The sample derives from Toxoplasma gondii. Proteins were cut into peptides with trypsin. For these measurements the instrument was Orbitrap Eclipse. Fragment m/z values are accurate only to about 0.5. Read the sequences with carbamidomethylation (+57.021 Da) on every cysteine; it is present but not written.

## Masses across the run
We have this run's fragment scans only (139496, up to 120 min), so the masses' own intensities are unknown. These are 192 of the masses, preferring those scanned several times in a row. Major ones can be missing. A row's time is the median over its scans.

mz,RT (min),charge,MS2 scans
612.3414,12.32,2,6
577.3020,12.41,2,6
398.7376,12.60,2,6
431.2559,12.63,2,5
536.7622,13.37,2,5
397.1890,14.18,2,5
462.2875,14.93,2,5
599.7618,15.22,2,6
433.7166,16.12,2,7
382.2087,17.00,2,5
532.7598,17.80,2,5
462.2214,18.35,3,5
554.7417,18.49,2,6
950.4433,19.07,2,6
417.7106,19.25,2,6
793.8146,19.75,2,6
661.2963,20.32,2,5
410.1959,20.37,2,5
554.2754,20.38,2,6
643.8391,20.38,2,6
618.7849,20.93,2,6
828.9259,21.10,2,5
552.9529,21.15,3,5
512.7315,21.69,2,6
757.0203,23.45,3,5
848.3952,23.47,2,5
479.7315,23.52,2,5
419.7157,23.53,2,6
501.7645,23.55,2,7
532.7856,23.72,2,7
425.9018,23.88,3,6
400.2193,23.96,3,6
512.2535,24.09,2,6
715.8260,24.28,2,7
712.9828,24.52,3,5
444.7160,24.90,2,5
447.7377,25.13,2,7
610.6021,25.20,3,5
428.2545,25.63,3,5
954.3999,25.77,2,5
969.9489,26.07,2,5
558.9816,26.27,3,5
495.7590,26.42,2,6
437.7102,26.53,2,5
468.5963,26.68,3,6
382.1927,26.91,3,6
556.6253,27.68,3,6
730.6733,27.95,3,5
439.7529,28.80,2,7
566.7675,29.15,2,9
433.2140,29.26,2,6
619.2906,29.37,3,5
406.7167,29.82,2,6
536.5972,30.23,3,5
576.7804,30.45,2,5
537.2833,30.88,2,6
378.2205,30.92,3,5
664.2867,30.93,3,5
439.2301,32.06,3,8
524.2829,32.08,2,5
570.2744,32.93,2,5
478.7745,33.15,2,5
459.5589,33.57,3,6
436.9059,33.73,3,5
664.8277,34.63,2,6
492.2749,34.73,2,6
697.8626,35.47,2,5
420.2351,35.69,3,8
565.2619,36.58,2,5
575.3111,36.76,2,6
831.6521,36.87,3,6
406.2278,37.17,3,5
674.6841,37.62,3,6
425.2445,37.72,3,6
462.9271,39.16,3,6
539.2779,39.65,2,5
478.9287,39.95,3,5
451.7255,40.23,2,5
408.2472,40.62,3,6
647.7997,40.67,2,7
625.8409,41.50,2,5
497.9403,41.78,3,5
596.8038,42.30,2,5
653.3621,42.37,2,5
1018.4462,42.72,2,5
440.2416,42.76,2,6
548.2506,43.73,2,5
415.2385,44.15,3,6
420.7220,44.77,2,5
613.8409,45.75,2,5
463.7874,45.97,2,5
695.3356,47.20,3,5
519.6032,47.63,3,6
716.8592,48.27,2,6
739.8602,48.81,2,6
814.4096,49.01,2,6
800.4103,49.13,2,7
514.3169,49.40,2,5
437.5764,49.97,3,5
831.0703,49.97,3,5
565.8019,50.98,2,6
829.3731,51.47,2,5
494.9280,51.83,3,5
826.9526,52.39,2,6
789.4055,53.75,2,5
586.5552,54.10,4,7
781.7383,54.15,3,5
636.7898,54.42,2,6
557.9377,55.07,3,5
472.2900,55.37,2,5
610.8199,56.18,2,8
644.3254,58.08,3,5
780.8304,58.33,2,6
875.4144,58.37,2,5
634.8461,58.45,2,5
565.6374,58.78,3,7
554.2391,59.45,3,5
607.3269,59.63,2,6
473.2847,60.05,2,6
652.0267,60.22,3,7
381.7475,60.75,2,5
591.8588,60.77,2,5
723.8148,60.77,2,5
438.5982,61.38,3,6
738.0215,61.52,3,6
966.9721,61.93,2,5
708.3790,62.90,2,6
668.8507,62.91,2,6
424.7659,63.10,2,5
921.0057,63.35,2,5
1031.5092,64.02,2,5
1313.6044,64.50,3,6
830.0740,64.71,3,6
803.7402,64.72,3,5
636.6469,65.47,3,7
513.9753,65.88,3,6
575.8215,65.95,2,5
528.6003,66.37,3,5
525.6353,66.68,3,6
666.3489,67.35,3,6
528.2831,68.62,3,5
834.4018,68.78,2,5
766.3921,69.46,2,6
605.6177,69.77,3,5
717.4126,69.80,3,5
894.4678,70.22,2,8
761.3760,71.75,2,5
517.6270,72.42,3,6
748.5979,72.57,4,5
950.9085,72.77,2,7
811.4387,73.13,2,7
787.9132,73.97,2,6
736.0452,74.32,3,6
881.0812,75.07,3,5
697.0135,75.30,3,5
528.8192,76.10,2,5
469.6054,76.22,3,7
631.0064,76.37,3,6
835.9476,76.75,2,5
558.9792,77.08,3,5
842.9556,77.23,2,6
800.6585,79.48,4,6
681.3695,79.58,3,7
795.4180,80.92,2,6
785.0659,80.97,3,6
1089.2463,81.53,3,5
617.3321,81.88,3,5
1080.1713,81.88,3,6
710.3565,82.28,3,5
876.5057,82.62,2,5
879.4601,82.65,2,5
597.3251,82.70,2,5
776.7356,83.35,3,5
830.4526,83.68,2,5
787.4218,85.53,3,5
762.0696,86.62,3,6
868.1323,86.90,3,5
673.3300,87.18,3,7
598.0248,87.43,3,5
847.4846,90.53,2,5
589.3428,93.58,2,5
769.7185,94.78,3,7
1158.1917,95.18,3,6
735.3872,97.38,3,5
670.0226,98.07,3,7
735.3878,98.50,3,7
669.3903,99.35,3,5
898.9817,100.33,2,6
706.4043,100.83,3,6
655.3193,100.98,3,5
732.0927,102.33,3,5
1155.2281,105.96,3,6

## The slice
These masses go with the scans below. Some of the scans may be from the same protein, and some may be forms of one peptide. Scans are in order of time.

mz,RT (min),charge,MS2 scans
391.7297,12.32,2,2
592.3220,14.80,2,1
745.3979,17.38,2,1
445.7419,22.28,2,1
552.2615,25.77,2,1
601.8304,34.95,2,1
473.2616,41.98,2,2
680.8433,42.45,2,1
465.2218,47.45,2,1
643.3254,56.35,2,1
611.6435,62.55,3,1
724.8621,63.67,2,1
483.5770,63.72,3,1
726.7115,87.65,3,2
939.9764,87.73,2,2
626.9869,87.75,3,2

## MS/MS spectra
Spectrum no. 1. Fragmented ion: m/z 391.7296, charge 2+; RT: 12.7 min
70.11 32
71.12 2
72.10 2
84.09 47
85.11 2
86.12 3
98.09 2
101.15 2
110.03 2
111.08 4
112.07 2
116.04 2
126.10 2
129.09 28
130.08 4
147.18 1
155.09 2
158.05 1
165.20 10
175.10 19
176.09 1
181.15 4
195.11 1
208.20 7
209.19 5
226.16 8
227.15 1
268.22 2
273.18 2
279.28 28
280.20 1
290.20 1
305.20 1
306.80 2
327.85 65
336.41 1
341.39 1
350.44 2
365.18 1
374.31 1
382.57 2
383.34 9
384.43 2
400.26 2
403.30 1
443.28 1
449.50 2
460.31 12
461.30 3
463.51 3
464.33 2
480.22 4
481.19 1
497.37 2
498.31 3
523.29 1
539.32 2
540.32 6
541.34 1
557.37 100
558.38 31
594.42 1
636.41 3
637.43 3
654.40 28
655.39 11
Suggested sequence: KPPGLDR, probability 99%
Peak labels: y1+ at 175.10, y4+ at 460.31, y5+ at 557.37, y5++ at 279.28, y6+ at 654.40, y6++ at 327.85, b2+ at 226.16, y5-H2O+ at 539.32, y5-NH3+ at 540.32, y6-H2O+ at 636.41, b2-H2O+ at 208.20, a1+ at 101.15, imm. P at 70.11, imm. L/I at 86.12, y4+ M+1 at 461.30, y5-NH3+ M+1 at 541.34, y5+ M+1 at 558.38, y6+ M+1 at 655.39

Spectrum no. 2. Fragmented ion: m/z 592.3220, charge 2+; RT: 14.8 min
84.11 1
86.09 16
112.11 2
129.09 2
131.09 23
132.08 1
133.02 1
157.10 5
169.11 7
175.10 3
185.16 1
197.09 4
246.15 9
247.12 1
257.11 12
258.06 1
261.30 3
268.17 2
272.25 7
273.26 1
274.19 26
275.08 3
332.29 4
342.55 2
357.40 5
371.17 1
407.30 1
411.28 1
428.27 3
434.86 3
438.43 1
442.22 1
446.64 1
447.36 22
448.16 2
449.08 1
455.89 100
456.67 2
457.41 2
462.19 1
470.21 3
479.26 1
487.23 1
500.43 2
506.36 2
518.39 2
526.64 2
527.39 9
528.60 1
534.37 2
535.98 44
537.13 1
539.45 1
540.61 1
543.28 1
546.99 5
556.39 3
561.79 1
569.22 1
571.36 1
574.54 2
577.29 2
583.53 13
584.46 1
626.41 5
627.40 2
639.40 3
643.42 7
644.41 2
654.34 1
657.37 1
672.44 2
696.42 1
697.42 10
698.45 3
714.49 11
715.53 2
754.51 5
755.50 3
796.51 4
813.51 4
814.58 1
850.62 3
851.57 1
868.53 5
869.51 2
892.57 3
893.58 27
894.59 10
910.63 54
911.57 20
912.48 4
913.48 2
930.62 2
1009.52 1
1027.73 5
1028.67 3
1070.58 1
Suggested sequence: LCPVASQRPR, probability 99%
Peak labels: y1+ at 175.10, y2+ at 272.25, y3+ at 428.27, y4+ at 556.39, y5+ at 643.42, y6+ at 714.49, y7+ at 813.51, y8+ at 910.63, y8++ at 455.89, y9++ at 535.98, b2+ at 274.19, b4+ at 470.21, y1-H2O+ at 157.10, y5-NH3+ at 626.41, y6-NH3+ at 697.42, y7-NH3+ at 796.51, y8-H2O+ at 892.57, y8-NH3+ at 893.58, a2+ at 246.15, p-H2O++ at 583.53, y5-NH3+ M+1 at 627.40, y5+ M+1 at 644.41, y6-NH3+ M+1 at 698.45, y6+ M+1 at 715.53, y7+ M+1 at 814.58, y8-NH3+ M+1 at 894.59, y8+ M+1 at 911.57

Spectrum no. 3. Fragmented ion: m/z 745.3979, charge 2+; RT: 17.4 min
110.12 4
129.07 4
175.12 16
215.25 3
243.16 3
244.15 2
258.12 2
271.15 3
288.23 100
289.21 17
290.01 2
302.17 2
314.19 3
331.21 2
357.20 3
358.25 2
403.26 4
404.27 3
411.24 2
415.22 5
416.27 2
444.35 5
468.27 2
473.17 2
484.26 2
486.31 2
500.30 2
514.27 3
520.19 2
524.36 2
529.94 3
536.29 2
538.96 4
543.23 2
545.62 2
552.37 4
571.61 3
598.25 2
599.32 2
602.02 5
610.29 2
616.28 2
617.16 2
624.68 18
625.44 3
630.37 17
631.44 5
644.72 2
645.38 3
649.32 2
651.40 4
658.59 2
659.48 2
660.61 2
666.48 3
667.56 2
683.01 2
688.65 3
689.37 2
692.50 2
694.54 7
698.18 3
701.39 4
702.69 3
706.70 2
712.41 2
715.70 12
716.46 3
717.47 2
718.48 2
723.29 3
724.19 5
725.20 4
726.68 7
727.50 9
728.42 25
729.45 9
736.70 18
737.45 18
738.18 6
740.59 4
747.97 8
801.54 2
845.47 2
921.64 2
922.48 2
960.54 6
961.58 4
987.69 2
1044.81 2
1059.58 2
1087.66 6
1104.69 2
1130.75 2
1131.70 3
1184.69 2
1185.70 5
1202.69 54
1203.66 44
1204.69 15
Suggested sequence: LEATHHRLEDLR, probability 99%
Peak labels: y1+ at 175.12, y2+ at 288.23, y3+ at 403.26, y5+ at 645.38, y10++ at 624.68, b2+ at 243.16, b3+ at 314.19, b4+ at 415.22, b5+ at 552.37, b6+ at 689.37, b7+ at 845.47, b9+ at 1087.66, b10+ at 1202.69, y4-H2O+ at 514.27, b10-H2O+ at 1184.69, a2+ at 215.25, a5+ at 524.36, a9+ at 1059.58, p-H2O++ at 736.70, imm. H at 110.12, b10+ M+1 at 1203.66

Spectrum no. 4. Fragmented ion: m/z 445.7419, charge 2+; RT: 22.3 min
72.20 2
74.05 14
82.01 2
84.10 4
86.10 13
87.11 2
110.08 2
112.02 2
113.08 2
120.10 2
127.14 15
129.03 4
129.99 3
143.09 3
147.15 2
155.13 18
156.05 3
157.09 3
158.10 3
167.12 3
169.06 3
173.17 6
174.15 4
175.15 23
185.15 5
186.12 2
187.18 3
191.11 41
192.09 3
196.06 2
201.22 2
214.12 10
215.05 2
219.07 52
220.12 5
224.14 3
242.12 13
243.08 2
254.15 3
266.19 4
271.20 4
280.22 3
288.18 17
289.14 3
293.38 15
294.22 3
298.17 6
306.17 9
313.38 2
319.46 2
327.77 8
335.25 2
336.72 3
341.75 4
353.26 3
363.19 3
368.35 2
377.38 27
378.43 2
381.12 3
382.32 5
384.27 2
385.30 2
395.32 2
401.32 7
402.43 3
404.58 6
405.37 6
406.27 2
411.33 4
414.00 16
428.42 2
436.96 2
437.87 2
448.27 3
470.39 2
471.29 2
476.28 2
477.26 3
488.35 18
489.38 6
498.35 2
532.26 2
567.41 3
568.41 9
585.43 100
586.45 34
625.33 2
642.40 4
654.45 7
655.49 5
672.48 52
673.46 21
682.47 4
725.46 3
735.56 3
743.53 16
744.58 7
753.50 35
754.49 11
Suggested sequence: M[Oxidation]ASPSILR, probability 99%
Peak labels: y1+ at 175.15, y3+ at 401.32, y4+ at 488.35, y5+ at 585.43, y5++ at 293.38, y6+ at 672.48, y7+ at 743.53, b2+ at 219.07, b3+ at 306.17, y2-NH3+ at 271.20, y4-NH3+ at 471.29, y5-H2O+ at 567.41, y5-NH3+ at 568.41, y6-H2O+ at 654.45, y6-H2O++ at 327.77, y7-H2O+ at 725.46, a2+ at 191.11, b3-H2O+ or y2+ at 288.18, imm. L/I at 86.10, y3+ M+1 at 402.43, y4+ M+1 at 489.38, y5+ M+1 at 586.45, y6+ M+1 at 673.46, y7+ M+1 at 744.58

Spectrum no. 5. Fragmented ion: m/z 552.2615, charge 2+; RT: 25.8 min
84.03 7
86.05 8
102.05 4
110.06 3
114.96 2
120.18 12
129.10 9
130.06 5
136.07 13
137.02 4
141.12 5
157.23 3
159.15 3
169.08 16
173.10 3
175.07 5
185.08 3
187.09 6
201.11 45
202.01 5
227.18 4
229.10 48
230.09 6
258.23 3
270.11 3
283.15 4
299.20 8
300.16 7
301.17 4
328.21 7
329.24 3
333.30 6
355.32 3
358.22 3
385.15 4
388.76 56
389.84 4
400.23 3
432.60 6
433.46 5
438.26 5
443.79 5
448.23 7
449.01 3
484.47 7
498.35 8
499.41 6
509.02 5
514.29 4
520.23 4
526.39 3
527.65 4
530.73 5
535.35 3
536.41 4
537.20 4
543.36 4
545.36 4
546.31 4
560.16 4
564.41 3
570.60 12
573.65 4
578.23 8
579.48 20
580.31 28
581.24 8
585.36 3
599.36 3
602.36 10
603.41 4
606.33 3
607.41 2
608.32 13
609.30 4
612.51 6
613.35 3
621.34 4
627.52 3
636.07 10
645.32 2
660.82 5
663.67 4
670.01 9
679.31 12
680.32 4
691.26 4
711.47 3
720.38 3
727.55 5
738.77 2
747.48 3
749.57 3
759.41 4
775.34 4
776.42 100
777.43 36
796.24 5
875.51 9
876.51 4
Suggested sequence: DIVPACDASR, probability 99%
Peak labels: y1+ at 175.07, y3+ at 333.30, y4+ at 448.23, y5+ at 608.32, y6+ at 679.31, y7+ at 776.42, y7++ at 388.76, y8+ at 875.51, b2+ at 229.10, b3+ at 328.21, a2+ at 201.11, imm. L/I at 86.05, y5+ M+1 at 609.30, y6+ M+1 at 680.32, y7+ M+1 at 777.43, y8+ M+1 at 876.51

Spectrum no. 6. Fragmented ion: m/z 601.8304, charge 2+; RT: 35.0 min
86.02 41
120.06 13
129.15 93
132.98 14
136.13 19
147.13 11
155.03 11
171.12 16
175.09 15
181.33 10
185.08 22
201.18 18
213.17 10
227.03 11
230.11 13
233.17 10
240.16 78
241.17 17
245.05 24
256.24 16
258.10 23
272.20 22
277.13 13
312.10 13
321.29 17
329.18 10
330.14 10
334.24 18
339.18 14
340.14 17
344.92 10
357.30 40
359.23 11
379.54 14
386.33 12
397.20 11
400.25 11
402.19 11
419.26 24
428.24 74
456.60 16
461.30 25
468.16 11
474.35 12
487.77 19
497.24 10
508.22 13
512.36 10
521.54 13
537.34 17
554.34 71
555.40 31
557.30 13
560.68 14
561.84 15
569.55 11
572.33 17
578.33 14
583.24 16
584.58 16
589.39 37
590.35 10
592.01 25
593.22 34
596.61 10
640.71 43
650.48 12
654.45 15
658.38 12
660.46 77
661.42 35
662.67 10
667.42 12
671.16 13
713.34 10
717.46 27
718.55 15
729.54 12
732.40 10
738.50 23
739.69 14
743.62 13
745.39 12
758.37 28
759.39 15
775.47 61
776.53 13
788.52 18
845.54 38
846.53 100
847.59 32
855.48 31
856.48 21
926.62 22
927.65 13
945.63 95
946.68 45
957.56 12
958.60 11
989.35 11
Suggested sequence: EKVADAGLFPR, probability 99%
Peak labels: y1+ at 175.09, y2+ at 272.20, y3+ at 419.26, y5+ at 589.39, y6+ at 660.46, y7+ at 775.47, y8+ at 846.53, y9+ at 945.63, b3+ at 357.30, b4+ at 428.24, y5-NH3+ at 572.33, b2-H2O+ at 240.16, b3-H2O+ at 339.18, p-H2O++ at 593.22, imm. L/I at 86.02, imm. F at 120.06, y5+ M+1 at 590.35, y6+ M+1 at 661.42, y7+ M+1 at 776.53, y8+ M+1 at 847.59, y9+ M+1 at 946.68

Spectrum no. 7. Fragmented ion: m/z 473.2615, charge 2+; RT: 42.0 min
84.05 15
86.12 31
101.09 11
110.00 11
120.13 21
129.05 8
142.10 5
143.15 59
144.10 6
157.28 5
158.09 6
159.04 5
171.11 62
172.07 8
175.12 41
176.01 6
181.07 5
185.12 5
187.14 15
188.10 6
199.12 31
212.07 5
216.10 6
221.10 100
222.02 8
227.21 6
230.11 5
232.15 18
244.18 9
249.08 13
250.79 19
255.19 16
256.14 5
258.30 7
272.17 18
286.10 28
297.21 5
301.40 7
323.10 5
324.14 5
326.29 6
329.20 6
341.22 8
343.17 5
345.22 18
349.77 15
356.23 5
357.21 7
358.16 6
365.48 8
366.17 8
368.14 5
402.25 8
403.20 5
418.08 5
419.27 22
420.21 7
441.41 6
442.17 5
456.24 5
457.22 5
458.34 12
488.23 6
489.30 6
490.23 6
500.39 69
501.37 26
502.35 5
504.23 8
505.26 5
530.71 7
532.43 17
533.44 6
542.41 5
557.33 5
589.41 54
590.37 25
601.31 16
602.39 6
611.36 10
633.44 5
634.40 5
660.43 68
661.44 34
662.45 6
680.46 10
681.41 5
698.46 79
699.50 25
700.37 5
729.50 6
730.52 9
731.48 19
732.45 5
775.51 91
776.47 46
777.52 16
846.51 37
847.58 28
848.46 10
Against scan 6, this peptide measures about 257.14 Da lighter. Shared peaks include that scan's y1+, y2+, y3+, y5+, y6+, y7+ and y8+. Moved by the same mass: that scan's b4+ to 171.11 (b2+ here).
Suggested sequence: VADAGLFPR, probability 99%
Peak labels: y1+ at 175.12, y2+ at 272.17, y3+ at 419.27, y4+ at 532.43, y5+ at 589.41, y6+ at 660.43, y7+ at 775.51, y8+ at 846.51, b2+ at 171.11, b3+ at 286.10, b4+ at 357.21, y1-NH3+ at 158.09, y2-NH3+ at 255.19, y3-NH3+ at 402.25, a2+ at 143.15, a4+ at 329.20, imm. L/I at 86.12, imm. F at 120.13, y3+ M+1 at 420.21, y4+ M+1 at 533.44, y5+ M+1 at 590.37, y6+ M+1 at 661.44, y7+ M+1 at 776.47

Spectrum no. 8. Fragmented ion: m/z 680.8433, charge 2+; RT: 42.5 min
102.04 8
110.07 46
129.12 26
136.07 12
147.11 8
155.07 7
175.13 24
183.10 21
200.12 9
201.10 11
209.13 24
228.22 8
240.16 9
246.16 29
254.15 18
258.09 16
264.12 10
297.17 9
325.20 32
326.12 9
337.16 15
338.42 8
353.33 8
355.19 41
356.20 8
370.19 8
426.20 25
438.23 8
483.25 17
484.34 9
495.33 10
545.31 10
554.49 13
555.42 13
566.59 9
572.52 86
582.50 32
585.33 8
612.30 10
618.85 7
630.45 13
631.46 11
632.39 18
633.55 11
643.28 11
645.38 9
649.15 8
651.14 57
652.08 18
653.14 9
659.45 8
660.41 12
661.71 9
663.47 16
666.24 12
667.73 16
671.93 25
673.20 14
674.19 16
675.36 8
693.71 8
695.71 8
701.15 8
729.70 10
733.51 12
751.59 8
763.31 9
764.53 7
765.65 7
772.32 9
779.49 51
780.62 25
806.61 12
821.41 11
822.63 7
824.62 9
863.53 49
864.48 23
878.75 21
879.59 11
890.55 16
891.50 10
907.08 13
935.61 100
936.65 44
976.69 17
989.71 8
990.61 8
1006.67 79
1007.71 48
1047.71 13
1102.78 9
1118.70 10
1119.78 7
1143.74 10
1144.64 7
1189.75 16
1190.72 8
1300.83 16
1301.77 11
Suggested sequence: GCHAGVFSSGLLR, probability 99%
Peak labels: y1+ at 175.13, y5+ at 545.31, y6+ at 632.39, y7+ at 779.49, y9+ at 935.61, y10+ at 1006.67, y11+ at 1143.74, y11++ at 572.52, b3+ at 355.19, b4+ at 426.20, b5+ at 483.25, b6+ at 582.50, b2-H2O+ at 200.12, b3-H2O+ at 337.16, p-H2O++ at 671.93, imm. H at 110.07, b3+ M+1 at 356.20, y7+ M+1 at 780.62, y9+ M+1 at 936.65, y10+ M+1 at 1007.71, y11+ M+1 at 1144.64

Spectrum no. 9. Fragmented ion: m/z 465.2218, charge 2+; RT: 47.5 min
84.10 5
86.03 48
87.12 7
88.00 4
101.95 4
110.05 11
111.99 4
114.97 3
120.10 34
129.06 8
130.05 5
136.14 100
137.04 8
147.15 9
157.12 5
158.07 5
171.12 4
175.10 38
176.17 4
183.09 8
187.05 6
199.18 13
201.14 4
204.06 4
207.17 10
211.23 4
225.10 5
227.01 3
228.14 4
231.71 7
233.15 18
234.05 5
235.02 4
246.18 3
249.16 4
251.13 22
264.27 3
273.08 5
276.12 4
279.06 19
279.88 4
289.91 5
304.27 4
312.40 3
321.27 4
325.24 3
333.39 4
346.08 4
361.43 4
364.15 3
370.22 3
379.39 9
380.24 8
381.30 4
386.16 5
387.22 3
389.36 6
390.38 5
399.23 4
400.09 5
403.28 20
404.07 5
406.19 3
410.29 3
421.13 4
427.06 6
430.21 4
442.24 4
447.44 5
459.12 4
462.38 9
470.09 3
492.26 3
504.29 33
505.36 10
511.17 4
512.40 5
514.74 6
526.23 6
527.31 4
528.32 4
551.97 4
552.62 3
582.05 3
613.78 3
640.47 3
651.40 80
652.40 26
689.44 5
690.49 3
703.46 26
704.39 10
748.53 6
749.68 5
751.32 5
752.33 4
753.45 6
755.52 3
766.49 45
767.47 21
Suggested sequence: YDFTLDR, probability 99%
Peak labels: y1+ at 175.10, y3+ at 403.28, y4+ at 504.29, y5+ at 651.40, y6+ at 766.49, b2+ at 279.06, y1-H2O+ at 157.12, a2+ at 251.13, imm. L/I at 86.03, imm. F at 120.10, y4+ M+1 at 505.36, y5+ M+1 at 652.40, y6+ M+1 at 767.47

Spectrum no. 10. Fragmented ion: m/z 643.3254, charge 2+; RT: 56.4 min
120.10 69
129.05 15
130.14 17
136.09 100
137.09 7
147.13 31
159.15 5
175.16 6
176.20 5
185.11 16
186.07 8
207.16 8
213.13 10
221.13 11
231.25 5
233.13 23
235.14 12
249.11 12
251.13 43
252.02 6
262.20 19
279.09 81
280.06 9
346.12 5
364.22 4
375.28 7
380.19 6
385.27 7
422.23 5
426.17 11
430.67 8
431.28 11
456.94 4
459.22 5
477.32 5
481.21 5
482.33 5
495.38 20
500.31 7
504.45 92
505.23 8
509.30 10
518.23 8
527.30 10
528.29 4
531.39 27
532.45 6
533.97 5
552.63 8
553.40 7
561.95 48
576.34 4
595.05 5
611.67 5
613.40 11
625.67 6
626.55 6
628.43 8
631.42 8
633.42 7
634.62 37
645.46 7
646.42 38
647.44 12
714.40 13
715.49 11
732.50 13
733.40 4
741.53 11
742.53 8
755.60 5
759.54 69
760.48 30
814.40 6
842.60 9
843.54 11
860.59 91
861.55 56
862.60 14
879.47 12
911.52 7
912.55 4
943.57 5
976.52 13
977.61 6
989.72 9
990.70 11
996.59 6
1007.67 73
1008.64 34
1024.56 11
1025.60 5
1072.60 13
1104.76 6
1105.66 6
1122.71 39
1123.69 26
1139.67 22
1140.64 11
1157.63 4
Against scan 9, the neutral mass is about 356.21 Da heavier. Recurring here: scan 9's b2+. Moved by the same mass: scan 9's y1+ to 531.39 (y4+ here), y3+ to 759.54 (y6+ here), y4+ to 860.59 (y7+ here), y5+ to 1007.67 (y8+ here), y6+ to 1122.71 (y9+ here).
Suggested sequence: YDFTLDRLDK, probability 99%
Peak labels: y1+ at 147.13, y2+ at 262.20, y3+ at 375.28, y4+ at 531.39, y5+ at 646.42, y6+ at 759.54, y7+ at 860.59, y8+ at 1007.67, y8++ at 504.45, y9+ at 1122.71, y9++ at 561.95, b2+ at 279.09, b3+ at 426.17, b4+ at 527.30, b7+ at 911.52, b8+ at 1024.56, b9+ at 1139.67, y1-NH3+ at 130.14, y5-H2O+ at 628.43, y6-H2O+ at 741.53, y7-H2O+ at 842.60, y7-NH3+ at 843.54, y9-NH3+ at 1105.66, b4-H2O+ at 509.30, a2+ at 251.13, a8+ at 996.59, p-H2O++ at 634.62, imm. F at 120.10, b4+ M+1 at 528.29, y4+ M+1 at 532.45, y5+ M+1 at 647.44, y6+ M+1 at 760.48, y7+ M+1 at 861.55, b7+ M+1 at 912.55, y8+ M+1 at 1008.64, b8+ M+1 at 1025.60, y9+ M+1 at 1123.69, b9+ M+1 at 1140.64

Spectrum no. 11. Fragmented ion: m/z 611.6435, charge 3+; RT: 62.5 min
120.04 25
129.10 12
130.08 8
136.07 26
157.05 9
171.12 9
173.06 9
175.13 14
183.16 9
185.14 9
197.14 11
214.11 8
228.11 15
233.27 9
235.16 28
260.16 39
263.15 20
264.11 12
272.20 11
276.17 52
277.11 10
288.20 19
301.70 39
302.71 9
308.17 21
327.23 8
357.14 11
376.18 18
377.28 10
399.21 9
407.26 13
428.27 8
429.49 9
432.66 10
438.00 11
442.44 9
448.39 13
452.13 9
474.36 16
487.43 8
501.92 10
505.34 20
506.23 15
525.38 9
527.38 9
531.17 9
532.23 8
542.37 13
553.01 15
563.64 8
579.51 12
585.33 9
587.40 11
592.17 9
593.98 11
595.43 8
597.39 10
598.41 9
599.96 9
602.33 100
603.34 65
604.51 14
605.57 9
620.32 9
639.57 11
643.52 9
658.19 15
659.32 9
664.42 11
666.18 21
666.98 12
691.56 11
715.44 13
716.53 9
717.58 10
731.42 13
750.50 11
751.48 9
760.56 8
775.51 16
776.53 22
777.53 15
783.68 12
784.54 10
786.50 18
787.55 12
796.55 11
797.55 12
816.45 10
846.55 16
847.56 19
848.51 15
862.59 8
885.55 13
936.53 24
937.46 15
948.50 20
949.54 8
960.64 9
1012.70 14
Suggested sequence: SGYVVNAGAEVALPGGDTR, probability 99%
Peak labels: y1+ at 175.13, y2+ at 276.17, y5+ at 505.34, y6+ at 602.33, y6++ at 301.70, y7+ at 715.44, y8+ at 786.50, y9+ at 885.55, y14++ at 664.42, b3+ at 308.17, b4+ at 407.26, b6+ at 620.32, b10+ at 948.50, y6-NH3+ at 585.33, b8-NH3+ at 731.42, imm. Y at 136.07, b10+ M+1 at 949.54

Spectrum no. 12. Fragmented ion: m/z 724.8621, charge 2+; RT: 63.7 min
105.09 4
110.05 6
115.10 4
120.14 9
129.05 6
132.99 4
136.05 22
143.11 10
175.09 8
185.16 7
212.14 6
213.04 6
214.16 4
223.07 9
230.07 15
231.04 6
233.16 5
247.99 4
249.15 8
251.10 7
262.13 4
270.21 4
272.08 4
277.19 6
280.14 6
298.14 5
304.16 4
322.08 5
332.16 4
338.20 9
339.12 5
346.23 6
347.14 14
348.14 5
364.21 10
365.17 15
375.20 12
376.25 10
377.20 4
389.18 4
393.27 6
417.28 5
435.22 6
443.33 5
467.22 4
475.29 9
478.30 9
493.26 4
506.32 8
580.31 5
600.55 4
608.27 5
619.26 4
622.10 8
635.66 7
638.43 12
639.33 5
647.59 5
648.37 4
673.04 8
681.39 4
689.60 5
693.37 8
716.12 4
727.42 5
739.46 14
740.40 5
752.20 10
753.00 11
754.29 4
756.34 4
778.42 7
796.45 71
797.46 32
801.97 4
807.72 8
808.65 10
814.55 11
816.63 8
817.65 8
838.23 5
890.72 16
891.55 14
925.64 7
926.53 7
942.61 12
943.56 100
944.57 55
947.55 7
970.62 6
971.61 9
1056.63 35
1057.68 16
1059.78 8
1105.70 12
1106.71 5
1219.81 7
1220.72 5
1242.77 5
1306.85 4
Suggested sequence: AASYLFGTYVNSR, probability 99%
Peak labels: y1+ at 175.09, y2+ at 262.13, y3+ at 376.25, y4+ at 475.29, y5+ at 638.43, y6+ at 739.46, y7+ at 796.45, y8+ at 943.56, y9+ at 1056.63, b2+ at 143.11, b3+ at 230.07, b4+ at 393.27, b5+ at 506.32, y7-H2O+ at 778.42, y8-NH3+ at 926.53, b3-H2O+ at 212.14, b4-H2O+ at 375.20, a2+ at 115.10, a4+ at 365.17, a5+ at 478.30, imm. F at 120.14, imm. Y at 136.05, y5+ M+1 at 639.33, y6+ M+1 at 740.40, y7+ M+1 at 797.46, y8+ M+1 at 944.57, y9+ M+1 at 1057.68

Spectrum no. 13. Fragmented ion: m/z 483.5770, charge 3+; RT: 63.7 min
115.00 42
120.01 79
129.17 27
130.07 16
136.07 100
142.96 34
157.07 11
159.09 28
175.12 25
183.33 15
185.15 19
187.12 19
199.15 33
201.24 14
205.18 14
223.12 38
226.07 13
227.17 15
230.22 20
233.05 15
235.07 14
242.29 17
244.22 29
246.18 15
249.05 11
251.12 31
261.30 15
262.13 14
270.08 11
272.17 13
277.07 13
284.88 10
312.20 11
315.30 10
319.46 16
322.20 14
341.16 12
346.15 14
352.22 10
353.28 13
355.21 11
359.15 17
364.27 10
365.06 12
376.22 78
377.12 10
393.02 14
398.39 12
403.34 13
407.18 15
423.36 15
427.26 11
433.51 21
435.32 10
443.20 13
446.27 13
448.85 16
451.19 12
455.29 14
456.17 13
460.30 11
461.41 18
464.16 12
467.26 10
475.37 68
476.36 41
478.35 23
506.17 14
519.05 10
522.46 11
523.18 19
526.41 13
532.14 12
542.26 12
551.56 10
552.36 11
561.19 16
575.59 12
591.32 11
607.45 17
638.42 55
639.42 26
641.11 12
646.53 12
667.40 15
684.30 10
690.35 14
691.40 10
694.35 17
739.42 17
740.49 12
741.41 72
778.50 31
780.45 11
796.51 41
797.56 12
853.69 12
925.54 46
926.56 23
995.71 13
Same neutral mass as scan 12, at another charge and at about the same time. Recurring here: that scan's b3+, y1+, y3+, y4+, y5+, y6+ and y7+.
Suggested sequence: AASYLFGTYVNSR, probability 99%
Peak labels: y1+ at 175.12, y3+ at 376.22, y4+ at 475.37, y5+ at 638.42, y6+ at 739.42, y7+ at 796.51, b3+ at 230.22, y2-H2O+ at 244.22, imm. F at 120.01, imm. Y at 136.07, y3+ M+1 at 377.12, y5+ M+1 at 639.42, y7+ M+1 at 797.56

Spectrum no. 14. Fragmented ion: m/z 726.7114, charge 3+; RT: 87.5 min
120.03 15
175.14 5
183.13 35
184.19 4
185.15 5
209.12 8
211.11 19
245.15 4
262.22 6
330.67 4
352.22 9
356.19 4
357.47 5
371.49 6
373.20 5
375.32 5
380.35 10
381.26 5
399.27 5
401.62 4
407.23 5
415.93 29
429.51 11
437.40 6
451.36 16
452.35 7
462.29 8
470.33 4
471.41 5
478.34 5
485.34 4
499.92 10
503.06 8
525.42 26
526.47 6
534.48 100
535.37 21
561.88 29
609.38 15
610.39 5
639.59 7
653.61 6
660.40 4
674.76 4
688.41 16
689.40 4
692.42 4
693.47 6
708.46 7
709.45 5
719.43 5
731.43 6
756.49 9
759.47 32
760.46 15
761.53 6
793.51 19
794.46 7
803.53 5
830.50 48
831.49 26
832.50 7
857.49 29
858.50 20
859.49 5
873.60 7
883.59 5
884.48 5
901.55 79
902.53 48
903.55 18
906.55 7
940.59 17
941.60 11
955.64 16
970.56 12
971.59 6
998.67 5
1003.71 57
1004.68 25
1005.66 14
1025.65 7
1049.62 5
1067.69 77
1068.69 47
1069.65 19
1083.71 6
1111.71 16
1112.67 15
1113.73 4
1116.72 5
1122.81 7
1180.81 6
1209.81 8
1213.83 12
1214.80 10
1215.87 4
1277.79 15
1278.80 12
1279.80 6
Suggested sequence: AHFQGFAAAPLPLTM[Oxidation]FSLSR, probability 99%
Peak labels: y1+ at 175.14, y2+ at 262.22, y3+ at 375.32, y4+ at 462.29, y5+ at 609.38, y6+ at 756.49, y7+ at 857.49, y7++ at 429.51, y8+ at 970.56, y9+ at 1067.69, y9++ at 534.48, y10+ at 1180.81, y11+ at 1277.79, y11++ at 639.59, b2+ at 209.12, b3+ at 356.19, b6+ at 688.41, b7+ at 759.47, b7++ at 380.35, b8+ at 830.50, b8++ at 415.93, b9+ at 901.55, b9++ at 451.36, b10+ at 998.67, b10++ at 499.92, b11+ at 1111.71, y9-H2O+ at 1049.62, b9-H2O+ at 883.59, b9-NH3+ at 884.48, a6+ at 660.40, a7+ at 731.43, y5+ M+1 at 610.39, b6+ M+1 at 689.40, b7+ M+1 at 760.46, b8+ M+1 at 831.49, y7+ M+1 at 858.50, y8+ M+1 at 971.59, y9+ M+1 at 1068.69, y11+ M+1 at 1278.80

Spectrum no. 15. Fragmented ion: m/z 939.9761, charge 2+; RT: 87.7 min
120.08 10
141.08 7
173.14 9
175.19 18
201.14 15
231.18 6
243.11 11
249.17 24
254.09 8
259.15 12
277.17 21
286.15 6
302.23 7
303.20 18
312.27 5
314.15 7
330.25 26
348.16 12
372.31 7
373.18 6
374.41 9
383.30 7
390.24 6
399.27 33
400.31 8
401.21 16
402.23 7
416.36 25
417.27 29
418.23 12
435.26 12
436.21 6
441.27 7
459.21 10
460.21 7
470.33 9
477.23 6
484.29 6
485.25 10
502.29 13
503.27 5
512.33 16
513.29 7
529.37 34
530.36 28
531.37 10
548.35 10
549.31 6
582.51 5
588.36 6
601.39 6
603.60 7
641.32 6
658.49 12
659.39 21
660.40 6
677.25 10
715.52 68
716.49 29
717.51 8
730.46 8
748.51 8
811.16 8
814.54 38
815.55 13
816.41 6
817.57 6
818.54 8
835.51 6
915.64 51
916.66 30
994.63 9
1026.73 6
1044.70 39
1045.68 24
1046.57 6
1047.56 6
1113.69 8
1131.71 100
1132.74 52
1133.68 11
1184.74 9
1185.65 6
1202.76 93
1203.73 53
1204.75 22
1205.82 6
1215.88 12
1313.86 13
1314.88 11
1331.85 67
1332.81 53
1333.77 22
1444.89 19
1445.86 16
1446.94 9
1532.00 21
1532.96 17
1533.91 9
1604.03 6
Suggested sequence: EFASLEASETVGELLQR, probability 99%
Peak labels: y1+ at 175.19, y2+ at 303.20, y3+ at 416.36, y4+ at 529.37, y5+ at 658.49, y6+ at 715.52, y7+ at 814.54, y8+ at 915.64, y9+ at 1044.70, y10+ at 1131.71, y11+ at 1202.76, y12+ at 1331.85, y13+ at 1444.89, y14+ at 1532.00, b2+ at 277.17, b3+ at 348.16, b4+ at 435.26, b5+ at 548.35, b7+ at 748.51, b8+ at 835.51, y4-NH3+ at 512.33, y9-H2O+ at 1026.73, y10-H2O+ at 1113.69, y11-H2O+ at 1184.74, y12-H2O+ at 1313.86, b2-H2O+ at 259.15, b3-H2O+ at 330.25, b4-H2O+ at 417.27, b6-H2O+ at 659.39, b7-H2O+ at 730.46, b8-H2O+ at 817.57, b10-H2O+ at 1047.56, a2+ at 249.17, imm. F at 120.08, y4-NH3+ M+1 at 513.29, y6+ M+1 at 716.49, y7+ M+1 at 815.55, y8+ M+1 at 916.66, y9+ M+1 at 1045.68, y10+ M+1 at 1132.74, y11+ M+1 at 1203.73, y12-H2O+ M+1 at 1314.88, y12+ M+1 at 1332.81, y13+ M+1 at 1445.86, y14+ M+1 at 1532.96

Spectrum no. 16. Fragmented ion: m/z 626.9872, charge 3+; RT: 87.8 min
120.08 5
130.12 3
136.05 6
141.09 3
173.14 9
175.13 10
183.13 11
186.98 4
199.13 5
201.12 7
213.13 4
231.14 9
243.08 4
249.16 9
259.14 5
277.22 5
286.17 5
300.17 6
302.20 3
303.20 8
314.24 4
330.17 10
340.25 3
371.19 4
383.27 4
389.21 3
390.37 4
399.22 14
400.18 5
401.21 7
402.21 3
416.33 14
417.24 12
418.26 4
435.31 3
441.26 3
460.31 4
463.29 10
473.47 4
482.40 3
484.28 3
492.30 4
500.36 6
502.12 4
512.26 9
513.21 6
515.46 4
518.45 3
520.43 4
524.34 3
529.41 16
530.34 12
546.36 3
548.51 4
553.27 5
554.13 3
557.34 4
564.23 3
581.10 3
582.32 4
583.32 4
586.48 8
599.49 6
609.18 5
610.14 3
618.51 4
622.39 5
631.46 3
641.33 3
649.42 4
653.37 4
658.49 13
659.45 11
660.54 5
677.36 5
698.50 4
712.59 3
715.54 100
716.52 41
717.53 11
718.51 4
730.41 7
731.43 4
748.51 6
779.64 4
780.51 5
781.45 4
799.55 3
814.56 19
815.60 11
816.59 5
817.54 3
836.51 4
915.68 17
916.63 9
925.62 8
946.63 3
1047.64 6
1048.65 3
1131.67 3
Same neutral mass as scan 15, at another charge and at about the same time. The peaks in common include scan 15's y2+, y3+, y4+, y5+, y6+, y7+, y8+ and y10+.
Suggested sequence: EFASLEASETVGELLQR, probability 99%
Peak labels: y1+ at 175.13, y2+ at 303.20, y3+ at 416.33, y4+ at 529.41, y5+ at 658.49, y6+ at 715.54, y7+ at 814.56, y8+ at 915.68, y10+ at 1131.67, b2+ at 277.22, b4+ at 435.31, b6+ at 677.36, b7+ at 748.51, y3-NH3+ at 399.22, y6-NH3+ at 698.50, b2-H2O+ at 259.14, b3-H2O+ at 330.17, b7-H2O+ at 730.41, a2+ at 249.16, imm. F at 120.08, y3-NH3+ M+1 at 400.18, y6+ M+1 at 716.52, b7-H2O+ M+1 at 731.43, y7+ M+1 at 815.60, y8+ M+1 at 916.63

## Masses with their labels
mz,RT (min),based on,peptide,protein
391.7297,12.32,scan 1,KPPGLDR,Bacterial surface antigen (D15) domain-containing protein (A0A7J6K682)
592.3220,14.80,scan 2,LCPVASQRPR,Bacterial surface antigen (D15) domain-containing protein (A0A7J6K682)
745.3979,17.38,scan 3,LEATHHRLEDLR,Bacterial surface antigen (D15) domain-containing protein (A0A7J6K682)
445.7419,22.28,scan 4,M[Oxidation]ASPSILR,Bacterial surface antigen (D15) domain-containing protein (A0A7J6K682)
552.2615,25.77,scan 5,DIVPACDASR,Bacterial surface antigen (D15) domain-containing protein (A0A7J6K682)
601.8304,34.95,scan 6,EKVADAGLFPR,Bacterial surface antigen (D15) domain-containing protein (A0A7J6K682)
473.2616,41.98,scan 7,VADAGLFPR,Bacterial surface antigen (D15) domain-containing protein (A0A7J6K682)
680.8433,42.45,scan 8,GCHAGVFSSGLLR,Bacterial surface antigen (D15) domain-containing protein (A0A7J6K682)
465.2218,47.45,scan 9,YDFTLDR,Bacterial surface antigen (D15) domain-containing protein (A0A7J6K682)
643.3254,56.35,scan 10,YDFTLDRLDK,Bacterial surface antigen (D15) domain-containing protein (A0A7J6K682)
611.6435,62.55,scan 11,SGYVVNAGAEVALPGGDTR,Bacterial surface antigen (D15) domain-containing protein (A0A7J6K682)
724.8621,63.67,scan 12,AASYLFGTYVNSR,Bacterial surface antigen (D15) domain-containing protein (A0A7J6K682)
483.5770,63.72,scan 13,AASYLFGTYVNSR,Bacterial surface antigen (D15) domain-containing protein (A0A7J6K682)
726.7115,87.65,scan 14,AHFQGFAAAPLPLTM[Oxidation]FSLSR,Bacterial surface antigen (D15) domain-containing protein (A0A7J6K682)
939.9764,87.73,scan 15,EFASLEASETVGELLQR,Bacterial surface antigen (D15) domain-containing protein (A0A7J6K682)
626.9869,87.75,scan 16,EFASLEASETVGELLQR,Bacterial surface antigen (D15) domain-containing protein (A0A7J6K682)

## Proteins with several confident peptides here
- Scans 1, 2, 3, 4, 5, 6, 7, 8, 9, 10, 11, 12, 13, 14, 15 and 16: 14 peptides of Bacterial surface antigen (D15) domain-containing protein (TGRH88_033940, A0A7J6K682). These scans cover residues 58-86, 114-126, 182-191, 201-207, 223-235, 277-294, 306-315, 347-376 and 380-399 of its 644 residues.